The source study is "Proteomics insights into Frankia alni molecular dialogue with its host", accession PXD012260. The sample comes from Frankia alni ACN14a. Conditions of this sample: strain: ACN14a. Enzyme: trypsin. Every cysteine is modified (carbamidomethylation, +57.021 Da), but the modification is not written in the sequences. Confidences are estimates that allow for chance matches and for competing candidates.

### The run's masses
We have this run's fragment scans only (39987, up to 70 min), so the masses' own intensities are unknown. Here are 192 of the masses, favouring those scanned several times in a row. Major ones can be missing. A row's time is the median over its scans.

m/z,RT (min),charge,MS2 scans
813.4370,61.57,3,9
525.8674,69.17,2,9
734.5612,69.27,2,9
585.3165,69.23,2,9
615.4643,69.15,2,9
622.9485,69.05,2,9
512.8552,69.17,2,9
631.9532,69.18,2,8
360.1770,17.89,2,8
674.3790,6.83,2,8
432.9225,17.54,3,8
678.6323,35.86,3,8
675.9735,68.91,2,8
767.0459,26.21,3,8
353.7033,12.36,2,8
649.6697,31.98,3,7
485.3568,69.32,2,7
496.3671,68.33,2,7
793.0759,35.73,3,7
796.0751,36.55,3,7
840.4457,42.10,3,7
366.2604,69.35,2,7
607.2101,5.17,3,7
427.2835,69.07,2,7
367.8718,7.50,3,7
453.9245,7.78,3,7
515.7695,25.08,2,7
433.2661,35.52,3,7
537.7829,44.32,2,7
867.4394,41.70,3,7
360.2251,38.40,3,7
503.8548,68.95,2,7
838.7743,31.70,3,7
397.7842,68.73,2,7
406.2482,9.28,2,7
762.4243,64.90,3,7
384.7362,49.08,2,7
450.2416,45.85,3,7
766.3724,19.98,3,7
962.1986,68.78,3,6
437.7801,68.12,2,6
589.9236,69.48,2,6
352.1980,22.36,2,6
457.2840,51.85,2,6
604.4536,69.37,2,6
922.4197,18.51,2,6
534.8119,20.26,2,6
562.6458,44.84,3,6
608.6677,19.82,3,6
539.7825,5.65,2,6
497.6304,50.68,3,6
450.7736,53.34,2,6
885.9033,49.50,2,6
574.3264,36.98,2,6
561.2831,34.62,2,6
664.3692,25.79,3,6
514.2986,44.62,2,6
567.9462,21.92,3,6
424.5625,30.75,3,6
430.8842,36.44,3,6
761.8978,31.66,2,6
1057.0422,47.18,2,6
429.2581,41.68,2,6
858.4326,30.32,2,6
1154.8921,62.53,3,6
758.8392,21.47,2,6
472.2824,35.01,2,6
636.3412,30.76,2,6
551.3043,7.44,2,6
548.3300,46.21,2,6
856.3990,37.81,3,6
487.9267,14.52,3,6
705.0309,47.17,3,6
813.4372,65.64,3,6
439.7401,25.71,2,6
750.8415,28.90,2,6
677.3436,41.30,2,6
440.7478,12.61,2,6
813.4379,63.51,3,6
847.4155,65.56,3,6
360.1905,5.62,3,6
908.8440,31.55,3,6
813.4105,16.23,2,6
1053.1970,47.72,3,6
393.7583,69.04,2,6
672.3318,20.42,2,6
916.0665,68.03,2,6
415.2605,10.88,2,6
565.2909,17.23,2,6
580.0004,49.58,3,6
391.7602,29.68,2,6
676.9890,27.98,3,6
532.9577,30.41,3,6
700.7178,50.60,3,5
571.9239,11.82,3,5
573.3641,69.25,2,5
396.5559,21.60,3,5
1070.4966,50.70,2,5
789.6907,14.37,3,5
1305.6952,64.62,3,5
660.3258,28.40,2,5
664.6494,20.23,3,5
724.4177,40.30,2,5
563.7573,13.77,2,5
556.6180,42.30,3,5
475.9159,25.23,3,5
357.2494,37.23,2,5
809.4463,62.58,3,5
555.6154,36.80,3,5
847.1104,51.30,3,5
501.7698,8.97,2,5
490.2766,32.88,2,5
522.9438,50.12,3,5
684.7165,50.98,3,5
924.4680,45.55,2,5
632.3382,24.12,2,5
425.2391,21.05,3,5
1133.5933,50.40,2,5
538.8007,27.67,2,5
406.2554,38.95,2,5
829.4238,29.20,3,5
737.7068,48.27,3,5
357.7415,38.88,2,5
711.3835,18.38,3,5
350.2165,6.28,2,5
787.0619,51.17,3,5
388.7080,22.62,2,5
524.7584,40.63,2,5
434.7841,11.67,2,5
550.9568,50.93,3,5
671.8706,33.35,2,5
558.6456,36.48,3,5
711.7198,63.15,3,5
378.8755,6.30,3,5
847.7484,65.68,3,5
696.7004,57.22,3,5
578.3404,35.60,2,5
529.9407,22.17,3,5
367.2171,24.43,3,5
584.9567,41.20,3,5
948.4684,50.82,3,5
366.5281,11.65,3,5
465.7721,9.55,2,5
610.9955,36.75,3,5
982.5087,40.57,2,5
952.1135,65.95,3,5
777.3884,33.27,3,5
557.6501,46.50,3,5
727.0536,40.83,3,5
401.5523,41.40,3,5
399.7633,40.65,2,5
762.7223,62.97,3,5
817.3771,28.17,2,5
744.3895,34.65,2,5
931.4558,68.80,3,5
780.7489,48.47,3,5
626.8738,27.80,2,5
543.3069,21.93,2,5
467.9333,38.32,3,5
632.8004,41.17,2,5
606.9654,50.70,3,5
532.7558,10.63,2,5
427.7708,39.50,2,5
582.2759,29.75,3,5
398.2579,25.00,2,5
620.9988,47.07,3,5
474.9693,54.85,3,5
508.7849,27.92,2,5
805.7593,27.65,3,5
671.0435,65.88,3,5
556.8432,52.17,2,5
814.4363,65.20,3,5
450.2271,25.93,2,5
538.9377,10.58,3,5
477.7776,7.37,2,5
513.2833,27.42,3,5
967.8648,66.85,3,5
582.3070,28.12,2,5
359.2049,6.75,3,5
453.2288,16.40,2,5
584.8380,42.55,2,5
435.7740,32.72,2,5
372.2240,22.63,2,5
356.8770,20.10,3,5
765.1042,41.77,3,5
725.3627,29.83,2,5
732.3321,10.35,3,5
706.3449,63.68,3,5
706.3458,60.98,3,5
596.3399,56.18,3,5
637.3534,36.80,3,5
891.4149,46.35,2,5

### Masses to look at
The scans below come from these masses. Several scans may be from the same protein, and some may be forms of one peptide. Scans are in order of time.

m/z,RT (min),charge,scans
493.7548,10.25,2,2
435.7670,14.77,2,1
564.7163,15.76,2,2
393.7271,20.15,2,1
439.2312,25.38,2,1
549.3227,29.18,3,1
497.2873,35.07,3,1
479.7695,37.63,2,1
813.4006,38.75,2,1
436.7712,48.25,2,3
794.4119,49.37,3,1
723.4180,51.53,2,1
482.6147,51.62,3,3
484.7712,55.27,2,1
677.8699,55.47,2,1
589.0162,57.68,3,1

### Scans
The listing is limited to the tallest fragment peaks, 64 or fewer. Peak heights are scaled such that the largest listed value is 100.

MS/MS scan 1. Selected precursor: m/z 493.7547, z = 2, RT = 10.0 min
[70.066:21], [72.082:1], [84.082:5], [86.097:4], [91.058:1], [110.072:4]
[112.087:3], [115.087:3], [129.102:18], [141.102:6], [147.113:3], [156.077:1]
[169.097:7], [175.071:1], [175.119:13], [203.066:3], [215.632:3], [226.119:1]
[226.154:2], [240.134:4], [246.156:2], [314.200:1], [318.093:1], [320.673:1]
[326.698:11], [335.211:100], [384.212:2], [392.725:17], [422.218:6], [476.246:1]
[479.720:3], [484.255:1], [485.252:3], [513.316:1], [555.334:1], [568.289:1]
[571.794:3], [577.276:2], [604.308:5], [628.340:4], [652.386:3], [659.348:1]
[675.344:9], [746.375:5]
Best candidate: AAPAAGATEAR isolated at M+1 90%
Source protein: ATP-dependent DNA helicase RecQ (FRAAL0737, Q0RSQ0)
Labelled peaks:
- immonium P, 70.066
- immonium R-NH3, 112.087
- a2, 115.087
- y1, 175.119
- b3, 240.134
- y2, 246.156
- y9++, 422.218
- y4, 476.246
- prec-H2O++, 484.255
- y6, 604.308
- y7, 675.344
- y8, 746.375

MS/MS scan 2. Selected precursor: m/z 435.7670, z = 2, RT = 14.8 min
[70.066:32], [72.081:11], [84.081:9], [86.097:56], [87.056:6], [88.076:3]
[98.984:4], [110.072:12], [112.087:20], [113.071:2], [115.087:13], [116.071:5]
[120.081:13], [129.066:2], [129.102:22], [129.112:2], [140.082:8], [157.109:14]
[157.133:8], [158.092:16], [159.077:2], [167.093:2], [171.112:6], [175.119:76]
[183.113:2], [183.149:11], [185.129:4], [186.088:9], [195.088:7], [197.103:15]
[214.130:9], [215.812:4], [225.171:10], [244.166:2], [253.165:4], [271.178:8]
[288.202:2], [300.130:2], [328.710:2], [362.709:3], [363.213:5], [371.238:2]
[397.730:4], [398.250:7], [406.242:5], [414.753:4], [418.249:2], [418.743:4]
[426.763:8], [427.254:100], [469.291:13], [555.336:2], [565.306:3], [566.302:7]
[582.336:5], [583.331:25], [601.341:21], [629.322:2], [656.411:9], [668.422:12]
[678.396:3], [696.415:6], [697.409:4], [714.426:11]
Best candidate: RLGAANLR 99%
Source protein: Metal-dependent hydrolase (FRAAL5475, Q0REK0)
Labelled peaks:
- immonium L/I, 86.097
- immonium N, 87.056
- immonium R-NH3, 112.087
- int(GA), 129.066
- a1, 129.112
- y1-H2O, 157.109
- y1-NH3, 158.092
- int(LG), 171.112
- y1, 175.119
- int(AN), 186.088
- b2-NH3, 253.165
- y2-NH3, 271.178
- y2, 288.202
- b4, 398.250
- prec-H2O++, 426.763
- prec-NH3++, 427.254
- b5, 469.291
- a6, 555.336
- b6-NH3, 566.302
- b6, 583.331
- y6, 601.341
- a7, 668.422
- b7, 696.415
- y7, 714.426

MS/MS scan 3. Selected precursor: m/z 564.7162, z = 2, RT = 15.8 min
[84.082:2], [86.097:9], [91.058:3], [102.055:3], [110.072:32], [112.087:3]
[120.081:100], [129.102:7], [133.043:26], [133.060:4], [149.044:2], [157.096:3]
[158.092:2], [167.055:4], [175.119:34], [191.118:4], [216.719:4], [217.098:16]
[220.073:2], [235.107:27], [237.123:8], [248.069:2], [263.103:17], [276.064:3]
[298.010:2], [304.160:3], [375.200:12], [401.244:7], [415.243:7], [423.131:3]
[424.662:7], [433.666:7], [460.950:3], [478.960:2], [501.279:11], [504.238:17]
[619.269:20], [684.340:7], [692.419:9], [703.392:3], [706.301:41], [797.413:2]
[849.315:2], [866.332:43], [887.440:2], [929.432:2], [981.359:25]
Best candidate: FDCSDEAER 99%
Source protein: L-threonylcarbamoyladenylate synthase (FRAAL5943, Q0RDA2)
Labelled peaks:
- immonium E, 102.055
- immonium R-NH3, 112.087
- immonium F, 120.081
- immonium C(cam), 133.043
- y1-NH3, 158.092
- y1, 175.119
- int(CS-CO), 220.073
- a2, 235.107
- int(CS), 248.069
- b2, 263.103
- int(DC), 276.064
- y2, 304.160
- y3, 375.200
- b3, 423.131
- y7-H2O++, 424.662
- y7++, 433.666
- y4, 504.238
- y5, 619.269
- y6, 706.301
- y7, 866.332
- y8, 981.359

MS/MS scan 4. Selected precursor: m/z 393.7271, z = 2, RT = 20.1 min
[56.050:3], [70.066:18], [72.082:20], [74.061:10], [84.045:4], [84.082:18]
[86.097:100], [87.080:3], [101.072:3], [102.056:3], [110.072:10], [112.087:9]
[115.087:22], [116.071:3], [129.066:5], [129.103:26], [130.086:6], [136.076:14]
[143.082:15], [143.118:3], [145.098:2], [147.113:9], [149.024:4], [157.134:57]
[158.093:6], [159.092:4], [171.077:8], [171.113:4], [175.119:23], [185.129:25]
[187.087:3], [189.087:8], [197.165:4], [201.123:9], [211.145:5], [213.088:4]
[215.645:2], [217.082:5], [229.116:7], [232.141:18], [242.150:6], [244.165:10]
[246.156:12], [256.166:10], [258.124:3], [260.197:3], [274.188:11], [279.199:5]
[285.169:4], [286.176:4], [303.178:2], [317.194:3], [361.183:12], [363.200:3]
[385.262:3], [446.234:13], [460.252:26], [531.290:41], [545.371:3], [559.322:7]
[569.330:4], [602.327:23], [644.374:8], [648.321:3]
Best candidate: ALGVAEAR 65%; else AIAEQVR 5%; else something unlisted 30%
Another sequence also explains some of the peaks.
Source protein: ATP-dependent DNA helicase RecQ (FRAAL0737, Q0RSQ0), if the peptide is right
Labelled peaks for the first candidate:
- immonium V, 72.082
- immonium E-H2O, 84.045
- immonium L/I, 86.097
- immonium E, 102.056
- immonium R-NH3, 112.087
- a2, 157.134
- y1-NH3, 158.093
- y1, 175.119
- b2, 185.129
- b3, 242.150
- y2, 246.156
- y4, 446.234
- y6, 602.327

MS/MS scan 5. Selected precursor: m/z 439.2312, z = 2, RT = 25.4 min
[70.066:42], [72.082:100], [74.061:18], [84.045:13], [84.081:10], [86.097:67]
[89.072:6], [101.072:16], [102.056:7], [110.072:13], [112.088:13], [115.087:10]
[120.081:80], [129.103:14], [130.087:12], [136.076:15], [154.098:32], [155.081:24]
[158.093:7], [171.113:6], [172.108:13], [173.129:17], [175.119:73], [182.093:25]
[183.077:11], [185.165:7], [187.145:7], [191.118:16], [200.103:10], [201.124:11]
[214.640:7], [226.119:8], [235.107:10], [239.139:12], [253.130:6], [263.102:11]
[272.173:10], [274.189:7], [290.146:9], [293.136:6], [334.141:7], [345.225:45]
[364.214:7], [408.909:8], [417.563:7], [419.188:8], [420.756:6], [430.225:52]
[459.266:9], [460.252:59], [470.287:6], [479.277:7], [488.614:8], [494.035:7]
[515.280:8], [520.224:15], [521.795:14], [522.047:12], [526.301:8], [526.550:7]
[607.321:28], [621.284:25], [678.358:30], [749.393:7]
Best candidate: QAAFDAVR 99%
Source protein: ATP-dependent DNA helicase RecQ (FRAAL0737, Q0RSQ0)
Labelled peaks:
- immonium V, 72.082
- immonium Q-NH3, 84.045
- a1, 101.072
- immonium R-NH3, 112.088
- immonium F, 120.081
- y1-NH3, 158.093
- int(AV), 171.113
- a2, 172.108
- y1, 175.119
- b2-H2O, 182.093
- b2-NH3, 183.077
- b2, 200.103
- int(FD-CO), 235.107
- b3-H2O, 253.130
- int(FD), 263.102
- y2, 274.189
- int(AFD), 334.141
- y3, 345.225
- prec-H2O++, 430.225
- y4, 460.252
- y5, 607.321
- y6, 678.358
- y7, 749.393

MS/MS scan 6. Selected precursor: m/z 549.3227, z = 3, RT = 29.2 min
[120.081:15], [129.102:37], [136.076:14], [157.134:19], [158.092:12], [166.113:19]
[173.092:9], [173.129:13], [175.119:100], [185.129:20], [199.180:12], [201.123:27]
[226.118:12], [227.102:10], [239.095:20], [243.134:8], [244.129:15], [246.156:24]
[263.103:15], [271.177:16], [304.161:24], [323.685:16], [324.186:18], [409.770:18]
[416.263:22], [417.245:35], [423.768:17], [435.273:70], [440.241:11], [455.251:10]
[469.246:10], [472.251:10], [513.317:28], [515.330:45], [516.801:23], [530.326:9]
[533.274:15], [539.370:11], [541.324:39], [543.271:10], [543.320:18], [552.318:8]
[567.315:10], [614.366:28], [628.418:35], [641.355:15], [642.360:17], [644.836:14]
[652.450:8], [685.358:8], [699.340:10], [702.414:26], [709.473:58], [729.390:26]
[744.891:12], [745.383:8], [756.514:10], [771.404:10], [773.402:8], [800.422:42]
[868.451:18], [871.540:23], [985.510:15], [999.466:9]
Best candidate: RVAVLLGHADAPVTAR 99%
Source protein: ATP-dependent DNA helicase RecQ (FRAAL0737, Q0RSQ0)
Labelled peaks:
- b2-NH3++, 120.081
- y1-NH3, 158.092
- y1, 175.119
- y2, 246.156
- b8++, 423.768
- y9++, 469.246
- b10++, 516.801
- b5, 539.370
- y5, 543.320
- b11++, 552.318
- y6, 614.366
- b6, 652.450
- b7, 709.473
- y7, 729.390
- y8, 800.422
Likely interfering peptide: HKTTLPTPEEALPGR, 3+, precursor 549.63. Ions: y5 513.317, y6 642.360, y7 771.404, y8 868.451

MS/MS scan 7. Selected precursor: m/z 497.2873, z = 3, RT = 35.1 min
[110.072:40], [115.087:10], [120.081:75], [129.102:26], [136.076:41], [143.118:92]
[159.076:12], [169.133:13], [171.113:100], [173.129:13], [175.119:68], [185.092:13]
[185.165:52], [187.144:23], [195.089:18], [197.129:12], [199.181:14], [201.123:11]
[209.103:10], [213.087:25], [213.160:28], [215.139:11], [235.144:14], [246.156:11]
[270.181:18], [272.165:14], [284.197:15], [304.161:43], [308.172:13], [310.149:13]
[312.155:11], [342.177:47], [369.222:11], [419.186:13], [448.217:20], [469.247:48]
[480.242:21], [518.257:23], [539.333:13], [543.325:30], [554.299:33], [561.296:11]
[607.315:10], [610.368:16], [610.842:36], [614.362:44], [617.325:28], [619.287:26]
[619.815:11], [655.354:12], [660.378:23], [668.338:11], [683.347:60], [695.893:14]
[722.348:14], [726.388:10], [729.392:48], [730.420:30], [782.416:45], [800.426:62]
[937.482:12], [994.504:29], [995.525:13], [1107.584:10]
Relative to scan 6, the neutral mass is about 156.11 Da lighter. Recurring here: scan 6's y1, y2, y5, y6, y7, y8 and y9++.
Best candidate: VAVLLGHADAPVTAR 99%
Source protein: ATP-dependent DNA helicase RecQ (FRAAL0737, Q0RSQ0)
Labelled peaks:
- immonium H, 110.072
- a2, 143.118
- int(PV-CO), 169.133
- b2, 171.113
- int(VT-CO), 173.129
- y1, 175.119
- int(VL-CO), 185.165
- int(GH), 195.089
- int(PV), 197.129
- int(VT), 201.123
- int(HA), 209.103
- int(VL), 213.160
- y2, 246.156
- b3, 270.181
- y5++, 272.165
- int(AVL), 284.197
- int(LGH), 308.172
- y9++, 469.247
- y5, 543.325
- y11++, 554.299
- y12++, 610.842
- y6, 614.362
- y13++, 660.378
- y14++, 695.893
- y7, 729.392
- y8-H2O, 782.416
- y8, 800.426
- y9, 937.482
- y10, 994.504
- y11, 1107.584

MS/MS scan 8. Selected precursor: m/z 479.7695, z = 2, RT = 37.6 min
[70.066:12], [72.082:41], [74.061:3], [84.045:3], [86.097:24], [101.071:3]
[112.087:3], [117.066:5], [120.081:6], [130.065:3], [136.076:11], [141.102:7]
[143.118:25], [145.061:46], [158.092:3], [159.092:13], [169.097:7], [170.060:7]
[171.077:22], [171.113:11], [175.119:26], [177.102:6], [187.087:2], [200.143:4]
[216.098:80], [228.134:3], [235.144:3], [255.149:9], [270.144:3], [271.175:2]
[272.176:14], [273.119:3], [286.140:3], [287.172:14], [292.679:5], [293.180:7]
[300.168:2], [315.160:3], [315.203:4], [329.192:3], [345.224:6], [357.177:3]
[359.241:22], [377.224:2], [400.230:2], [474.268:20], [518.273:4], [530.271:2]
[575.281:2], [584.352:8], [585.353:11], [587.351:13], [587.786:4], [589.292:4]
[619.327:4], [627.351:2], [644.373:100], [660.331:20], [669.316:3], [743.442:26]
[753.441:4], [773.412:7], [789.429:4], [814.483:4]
Best candidate: SGAVGLDALR 99%
Source protein: L-threonylcarbamoyladenylate synthase (FRAAL5943, Q0RDA2)
Labelled peaks:
- immonium V, 72.082
- immonium L/I, 86.097
- immonium R-NH3, 112.087
- a2, 117.066
- int(AV-CO), 143.118
- b2, 145.061
- y1-NH3, 158.092
- int(AV), 171.113
- y1, 175.119
- b3, 216.098
- int(GAV), 228.134
- y2-NH3, 271.175
- int(GLD), 286.140
- int(GLDA), 357.177
- y3, 359.241
- y4, 474.268
- y5, 587.351
- y6-NH3, 627.351
- y6, 644.373
- y7, 743.442
- y8, 814.483

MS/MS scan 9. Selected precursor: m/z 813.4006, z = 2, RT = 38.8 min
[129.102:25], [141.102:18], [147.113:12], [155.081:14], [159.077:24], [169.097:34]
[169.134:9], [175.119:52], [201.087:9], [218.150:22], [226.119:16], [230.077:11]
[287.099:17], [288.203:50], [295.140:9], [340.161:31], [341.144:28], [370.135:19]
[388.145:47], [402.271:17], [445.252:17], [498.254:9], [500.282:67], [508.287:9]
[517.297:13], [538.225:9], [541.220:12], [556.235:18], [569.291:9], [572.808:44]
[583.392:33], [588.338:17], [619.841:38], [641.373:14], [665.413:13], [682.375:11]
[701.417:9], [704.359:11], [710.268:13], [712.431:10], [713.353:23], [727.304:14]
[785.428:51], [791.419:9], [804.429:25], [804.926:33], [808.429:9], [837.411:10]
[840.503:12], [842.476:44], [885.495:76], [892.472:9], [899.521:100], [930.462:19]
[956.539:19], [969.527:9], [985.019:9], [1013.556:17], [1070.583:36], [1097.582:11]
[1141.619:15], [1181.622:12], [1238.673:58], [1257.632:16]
Best candidate: AEPAGDEAPFPAGAAVR 90%
Source protein: ATP-dependent DNA helicase RecQ (FRAAL0737, Q0RSQ0)
Labelled peaks:
- y1, 175.119
- b2, 201.087
- b6, 541.220
- y7, 641.373
- y15-H2O++, 704.359
- y15++, 713.353
- y9, 885.495
- y10, 956.539
- y13, 1257.632
Likely interfering peptide: TGGGDPAGNPTLADAIAK, 2+, precursor 813.41. Ions: y1 147.113, b2 159.077, y2 218.150, b5 388.145, y4 402.271, y5 517.297, b7 556.235, y6 588.338, y7 701.417, b9 727.304, y9 899.521, y11 1070.583, y12 1141.619, y13 1238.673

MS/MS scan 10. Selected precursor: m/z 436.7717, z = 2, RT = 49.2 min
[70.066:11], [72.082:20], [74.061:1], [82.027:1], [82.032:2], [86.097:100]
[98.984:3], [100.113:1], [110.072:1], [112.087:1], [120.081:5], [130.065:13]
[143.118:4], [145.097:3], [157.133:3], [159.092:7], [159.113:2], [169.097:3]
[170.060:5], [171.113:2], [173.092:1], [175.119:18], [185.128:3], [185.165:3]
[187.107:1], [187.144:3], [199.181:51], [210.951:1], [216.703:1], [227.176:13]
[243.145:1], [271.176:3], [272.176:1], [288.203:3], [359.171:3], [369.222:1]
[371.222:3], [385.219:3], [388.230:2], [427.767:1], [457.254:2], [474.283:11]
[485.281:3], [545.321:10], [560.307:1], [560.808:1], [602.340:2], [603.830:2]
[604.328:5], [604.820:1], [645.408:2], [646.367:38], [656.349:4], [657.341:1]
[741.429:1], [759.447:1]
Best candidate: LLTAWIR 99%
Source protein: ATP-dependent DNA helicase RecQ (FRAAL0737, Q0RSQ0)
Labelled peaks:
- immonium T, 74.061
- immonium L/I, 86.097
- immonium R-NH3, 112.087
- int(TA-CO), 145.097
- immonium W, 159.092
- int(TA), 173.092
- y1, 175.119
- a2, 199.181
- b2, 227.176
- y2-NH3, 271.176
- y2, 288.203
- int(TAW), 359.171
- y6-H2O++, 371.222
- prec-H2O++, 427.767
- y3-NH3, 457.254
- y3, 474.283
- y4, 545.321
- y5, 646.367
- y6, 759.447

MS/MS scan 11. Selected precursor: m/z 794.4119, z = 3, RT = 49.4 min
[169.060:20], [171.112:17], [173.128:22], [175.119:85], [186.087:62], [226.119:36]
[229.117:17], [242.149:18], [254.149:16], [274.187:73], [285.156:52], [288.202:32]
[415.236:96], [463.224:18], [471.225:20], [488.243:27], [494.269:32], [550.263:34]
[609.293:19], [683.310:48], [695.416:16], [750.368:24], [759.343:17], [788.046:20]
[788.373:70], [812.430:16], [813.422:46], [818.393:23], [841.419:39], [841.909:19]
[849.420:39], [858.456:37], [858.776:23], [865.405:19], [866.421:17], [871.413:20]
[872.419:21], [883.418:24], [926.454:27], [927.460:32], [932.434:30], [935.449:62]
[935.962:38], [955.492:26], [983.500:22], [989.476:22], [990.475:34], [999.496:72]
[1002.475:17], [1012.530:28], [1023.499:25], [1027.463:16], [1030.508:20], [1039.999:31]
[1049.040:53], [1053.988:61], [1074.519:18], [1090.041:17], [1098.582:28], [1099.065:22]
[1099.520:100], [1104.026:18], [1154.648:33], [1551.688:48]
Best candidate: GQVVKEDGDRITVLFDDVGYR 90%
Source protein: ATP-dependent DNA helicase RecQ (FRAAL0737, Q0RSQ0)
Labelled peaks:
- b2-NH3, 169.060
- y1, 175.119
- b2, 186.087
- b3, 285.156
- y4, 494.269
- y5, 609.293
- b8, 813.422
- y16-H2O++, 926.454
- y16++, 935.449
- b17-NH3++, 935.962
- y17-H2O++, 990.475
- y17++, 999.496
- y18++, 1049.040
- y19-NH3++, 1090.041
- y19++, 1098.582

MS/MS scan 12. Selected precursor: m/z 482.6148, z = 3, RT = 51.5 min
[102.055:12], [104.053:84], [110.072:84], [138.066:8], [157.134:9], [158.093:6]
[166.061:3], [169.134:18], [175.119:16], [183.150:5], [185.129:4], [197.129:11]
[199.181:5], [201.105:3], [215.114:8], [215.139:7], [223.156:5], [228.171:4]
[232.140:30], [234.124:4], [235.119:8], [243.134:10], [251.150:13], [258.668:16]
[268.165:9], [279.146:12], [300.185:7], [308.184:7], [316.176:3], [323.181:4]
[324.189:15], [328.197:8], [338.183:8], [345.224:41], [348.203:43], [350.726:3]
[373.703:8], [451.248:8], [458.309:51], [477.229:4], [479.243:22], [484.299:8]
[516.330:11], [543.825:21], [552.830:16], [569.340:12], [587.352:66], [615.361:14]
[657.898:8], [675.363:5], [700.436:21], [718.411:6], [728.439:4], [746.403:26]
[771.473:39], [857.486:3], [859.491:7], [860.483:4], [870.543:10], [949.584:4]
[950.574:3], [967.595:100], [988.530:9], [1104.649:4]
Best candidate: MPLHPVAIELLGR 99%
Source protein: L-threonylcarbamoyladenylate synthase (FRAAL5943, Q0RDA2)
Labelled peaks:
- immonium E, 102.055
- immonium M, 104.053
- immonium H, 110.072
- int(AI-CO), 157.134
- y1-NH3, 158.093
- int(PV-CO), 169.134
- y1, 175.119
- int(AI), 185.129
- int(PV), 197.129
- a2, 201.105
- y2-NH3, 215.114
- int(IE-CO), 215.139
- int(LH-CO), 223.156
- y2, 232.140
- int(HP), 235.119
- int(IE), 243.134
- int(LH), 251.150
- int(PVA), 268.165
- y3-NH3, 328.197
- b6++, 338.183
- y3, 345.224
- int(PLH), 348.203
- y6++, 350.726
- b7++, 373.703
- a4, 451.248
- y4, 458.309
- b4, 479.243
- y9++, 484.299
- y10-H2O++, 543.825
- y10++, 552.830
- y5-H2O, 569.340
- y5, 587.352
- int(PLHPVA), 615.361
- y12++, 657.898
- b6, 675.363
- y6, 700.436
- a7, 718.411
- b7, 746.403
- y7, 771.473
- b8, 859.491
- y8, 870.543
- y9-H2O, 949.584
- y9-NH3, 950.574
- y9, 967.595
- b9, 988.530
- y10, 1104.649

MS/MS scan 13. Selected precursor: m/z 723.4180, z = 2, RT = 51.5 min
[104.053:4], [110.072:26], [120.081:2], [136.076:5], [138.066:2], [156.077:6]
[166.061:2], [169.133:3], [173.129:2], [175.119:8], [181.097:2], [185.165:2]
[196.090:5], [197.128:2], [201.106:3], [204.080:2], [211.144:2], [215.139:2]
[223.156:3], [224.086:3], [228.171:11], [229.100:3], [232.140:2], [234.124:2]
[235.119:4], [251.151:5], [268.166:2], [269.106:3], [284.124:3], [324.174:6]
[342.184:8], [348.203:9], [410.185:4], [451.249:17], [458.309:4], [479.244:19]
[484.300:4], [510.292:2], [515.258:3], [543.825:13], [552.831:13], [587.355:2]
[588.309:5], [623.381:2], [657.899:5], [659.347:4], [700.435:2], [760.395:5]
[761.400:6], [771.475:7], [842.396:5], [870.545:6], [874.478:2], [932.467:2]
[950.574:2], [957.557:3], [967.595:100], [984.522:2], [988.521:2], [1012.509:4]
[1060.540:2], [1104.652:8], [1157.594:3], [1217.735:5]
Same neutral mass as scan 12, in a different charge state and at about the same time. Recurring here: that scan's y6, y7, y8, y9, y9++, y10, y10++ and y12++.
Best candidate: MPLHPVAIELLGR 99%
Source protein: L-threonylcarbamoyladenylate synthase (FRAAL5943, Q0RDA2)
Labelled peaks:
- immonium M, 104.053
- immonium H, 110.072
- int(PV-CO), 169.133
- y1, 175.119
- int(PV), 197.128
- a2, 201.106
- int(PL), 211.144
- int(LH-CO), 223.156
- b2, 229.100
- y2, 232.140
- int(HP), 235.119
- int(LH), 251.151
- int(PVA), 268.166
- b3-H2O, 324.174
- b3, 342.184
- int(PLH), 348.203
- a4, 451.249
- y4, 458.309
- b4, 479.244
- y9++, 484.300
- int(PVAIE), 510.292
- y10-H2O++, 543.825
- y10++, 552.831
- y5, 587.355
- int(PVAIEL), 623.381
- y12++, 657.899
- y6, 700.435
- y7, 771.475
- y8, 870.545
- y9-NH3, 950.574
- y9, 967.595
- b9, 988.521
- y10, 1104.652
- y11, 1217.735

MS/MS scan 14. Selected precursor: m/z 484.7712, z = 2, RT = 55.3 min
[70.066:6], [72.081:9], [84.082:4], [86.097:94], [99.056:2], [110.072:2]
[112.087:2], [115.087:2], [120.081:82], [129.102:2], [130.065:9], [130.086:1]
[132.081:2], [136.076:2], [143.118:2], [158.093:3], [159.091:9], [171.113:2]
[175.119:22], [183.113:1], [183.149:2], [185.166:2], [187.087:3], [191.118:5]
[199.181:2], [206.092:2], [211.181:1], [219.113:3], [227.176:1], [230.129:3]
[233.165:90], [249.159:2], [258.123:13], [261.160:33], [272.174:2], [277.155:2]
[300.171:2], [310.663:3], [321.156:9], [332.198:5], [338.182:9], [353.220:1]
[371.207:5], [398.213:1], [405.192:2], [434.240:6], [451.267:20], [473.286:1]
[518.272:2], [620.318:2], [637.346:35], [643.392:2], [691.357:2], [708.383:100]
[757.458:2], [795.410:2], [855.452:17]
Best candidate: LFAWLYR 99%
Source protein: Metal-dependent hydrolase (FRAAL5475, Q0REK0)
Labelled peaks:
- immonium L/I, 86.097
- immonium R-NH3, 112.087
- immonium F, 120.081
- immonium Y, 136.076
- y1-NH3, 158.093
- immonium W, 159.091
- y1, 175.119
- int(FA-CO), 191.118
- int(FA), 219.113
- int(AW-CO), 230.129
- a2, 233.165
- int(LY-CO), 249.159
- int(AW), 258.123
- b2, 261.160
- int(WL-CO), 272.174
- int(LY), 277.155
- int(WL), 300.171
- y4-NH3++, 310.663
- y2-NH3, 321.156
- b3, 332.198
- y2, 338.182
- int(AWL), 371.207
- int(FAW), 405.192
- y3-NH3, 434.240
- y3, 451.267
- b4, 518.272
- y4-NH3, 620.318
- y4, 637.346
- y5-NH3, 691.357
- y5, 708.383
- y6, 855.452

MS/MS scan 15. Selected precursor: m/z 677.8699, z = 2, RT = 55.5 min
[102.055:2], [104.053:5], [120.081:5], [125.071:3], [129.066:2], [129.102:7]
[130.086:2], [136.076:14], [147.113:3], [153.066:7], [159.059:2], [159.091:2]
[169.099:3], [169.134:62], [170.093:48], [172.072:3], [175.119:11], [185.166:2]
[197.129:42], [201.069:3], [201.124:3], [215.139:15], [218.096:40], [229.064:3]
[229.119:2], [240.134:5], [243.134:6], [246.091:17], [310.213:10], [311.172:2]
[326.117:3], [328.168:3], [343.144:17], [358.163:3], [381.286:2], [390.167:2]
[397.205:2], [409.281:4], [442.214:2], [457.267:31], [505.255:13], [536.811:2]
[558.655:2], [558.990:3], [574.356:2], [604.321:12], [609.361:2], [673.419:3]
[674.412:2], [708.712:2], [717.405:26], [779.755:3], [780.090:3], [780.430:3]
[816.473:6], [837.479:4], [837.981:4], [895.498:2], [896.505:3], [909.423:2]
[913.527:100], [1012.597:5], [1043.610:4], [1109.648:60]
Best candidate: NMPVPVLVGSWR 99%
Source protein: L-threonylcarbamoyladenylate synthase (FRAAL5943, Q0RDA2)
Labelled peaks:
- immonium M, 104.053
- immonium W, 159.091
- int(PV-CO), 169.134
- y1, 175.119
- int(PV), 197.129
- a2, 218.096
- b2-NH3, 229.064
- b2, 246.091
- int(PVL), 310.213
- b3-NH3, 326.117
- int(MPV), 328.168
- b3, 343.144
- int(VPVL), 409.281
- b4, 442.214
- y8++, 457.267
- y4, 505.255
- y5, 604.321
- y6, 717.405
- y7, 816.473
- y8-NH3, 896.505
- y8, 913.527
- y9, 1012.597
- y10, 1109.648

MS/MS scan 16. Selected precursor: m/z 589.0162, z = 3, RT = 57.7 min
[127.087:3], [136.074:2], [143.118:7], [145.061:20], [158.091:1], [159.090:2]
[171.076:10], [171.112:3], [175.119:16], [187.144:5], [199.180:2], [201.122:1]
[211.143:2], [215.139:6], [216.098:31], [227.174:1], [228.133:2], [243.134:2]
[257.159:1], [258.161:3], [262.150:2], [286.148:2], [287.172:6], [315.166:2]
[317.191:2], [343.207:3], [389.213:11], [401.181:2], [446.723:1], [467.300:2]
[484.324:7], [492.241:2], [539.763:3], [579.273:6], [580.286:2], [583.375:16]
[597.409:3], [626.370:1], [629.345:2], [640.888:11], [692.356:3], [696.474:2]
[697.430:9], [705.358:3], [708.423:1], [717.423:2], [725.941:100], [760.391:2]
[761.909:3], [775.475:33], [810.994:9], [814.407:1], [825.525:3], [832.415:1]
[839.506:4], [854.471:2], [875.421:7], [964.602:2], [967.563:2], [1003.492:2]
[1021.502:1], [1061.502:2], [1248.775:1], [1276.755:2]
Compared with scan 8, the neutral mass is about 806.50 Da heavier. Recurring here: scan 8's b2, b3 and y1.
Best candidate: SGAVGLDALREVLPLVR 99%
Source protein: L-threonylcarbamoyladenylate synthase (FRAAL5943, Q0RDA2)
Labelled peaks:
- int(AV-CO), 143.118
- b2, 145.061
- y1-NH3, 158.091
- int(AV), 171.112
- y1, 175.119
- int(LP), 211.143
- b3, 216.098
- int(GAV), 228.133
- y2-NH3, 257.159
- a4, 287.172
- b4, 315.166
- y4-NH3, 467.300
- y4, 484.324
- y10++, 583.375
- y5, 597.409
- y11++, 640.888
- y6, 696.474
- y12++, 697.430
- y13-NH3++, 717.423
- y13++, 725.941
- y14++, 775.475
- y15++, 810.994
- y7, 825.525
- y16++, 839.506
- y8-NH3, 964.602

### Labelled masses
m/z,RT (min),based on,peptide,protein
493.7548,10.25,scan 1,AAPAAGATEAR isolated at M+1,ATP-dependent DNA helicase RecQ (Q0RSQ0)
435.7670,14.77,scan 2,RLGAANLR,Metal-dependent hydrolase (Q0REK0)
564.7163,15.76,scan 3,FDCSDEAER,L-threonylcarbamoyladenylate synthase (Q0RDA2)
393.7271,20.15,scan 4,ALGVAEAR (uncertain),"ATP-dependent DNA helicase RecQ (Q0RSQ0), if the peptide is right"
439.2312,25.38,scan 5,QAAFDAVR,ATP-dependent DNA helicase RecQ (Q0RSQ0)
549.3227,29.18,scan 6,RVAVLLGHADAPVTAR,ATP-dependent DNA helicase RecQ (Q0RSQ0)
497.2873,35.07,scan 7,VAVLLGHADAPVTAR,ATP-dependent DNA helicase RecQ (Q0RSQ0)
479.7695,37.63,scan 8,SGAVGLDALR,L-threonylcarbamoyladenylate synthase (Q0RDA2)
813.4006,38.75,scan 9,AEPAGDEAPFPAGAAVR,ATP-dependent DNA helicase RecQ (Q0RSQ0)
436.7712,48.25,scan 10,LLTAWIR,ATP-dependent DNA helicase RecQ (Q0RSQ0)
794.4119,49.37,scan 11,GQVVKEDGDRITVLFDDVGYR,ATP-dependent DNA helicase RecQ (Q0RSQ0)
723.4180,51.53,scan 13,MPLHPVAIELLGR,L-threonylcarbamoyladenylate synthase (Q0RDA2)
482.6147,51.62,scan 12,MPLHPVAIELLGR,L-threonylcarbamoyladenylate synthase (Q0RDA2)
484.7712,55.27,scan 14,LFAWLYR,Metal-dependent hydrolase (Q0REK0)
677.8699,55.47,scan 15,NMPVPVLVGSWR,L-threonylcarbamoyladenylate synthase (Q0RDA2)
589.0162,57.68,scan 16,SGAVGLDALREVLPLVR,L-threonylcarbamoyladenylate synthase (Q0RDA2)

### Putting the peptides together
- Scans 1, 5, 6, 7, 9, 10 and 11: 7 peptides of ATP-dependent DNA helicase RecQ (FRAAL0737, Q0RSQ0). These scans cover residues 17-23, 28-38, 220-227, 480-495, 605-621 and 628-648 of its 664 residues. Scan 4 may belong here too.
- Scans 2 and 14: 2 peptides of Metal-dependent hydrolase (FRAAL5475, Q0REK0). These scans cover residues 181-187 and 235-242 of its 280 residues.
- Scans 3, 8, 12, 13, 15 and 16: 5 peptides of L-threonylcarbamoyladenylate synthase (FRAAL5943, Q0RDA2). These scans cover residues 4-12, 61-72, 122-134 and 195-211 of its 216 residues.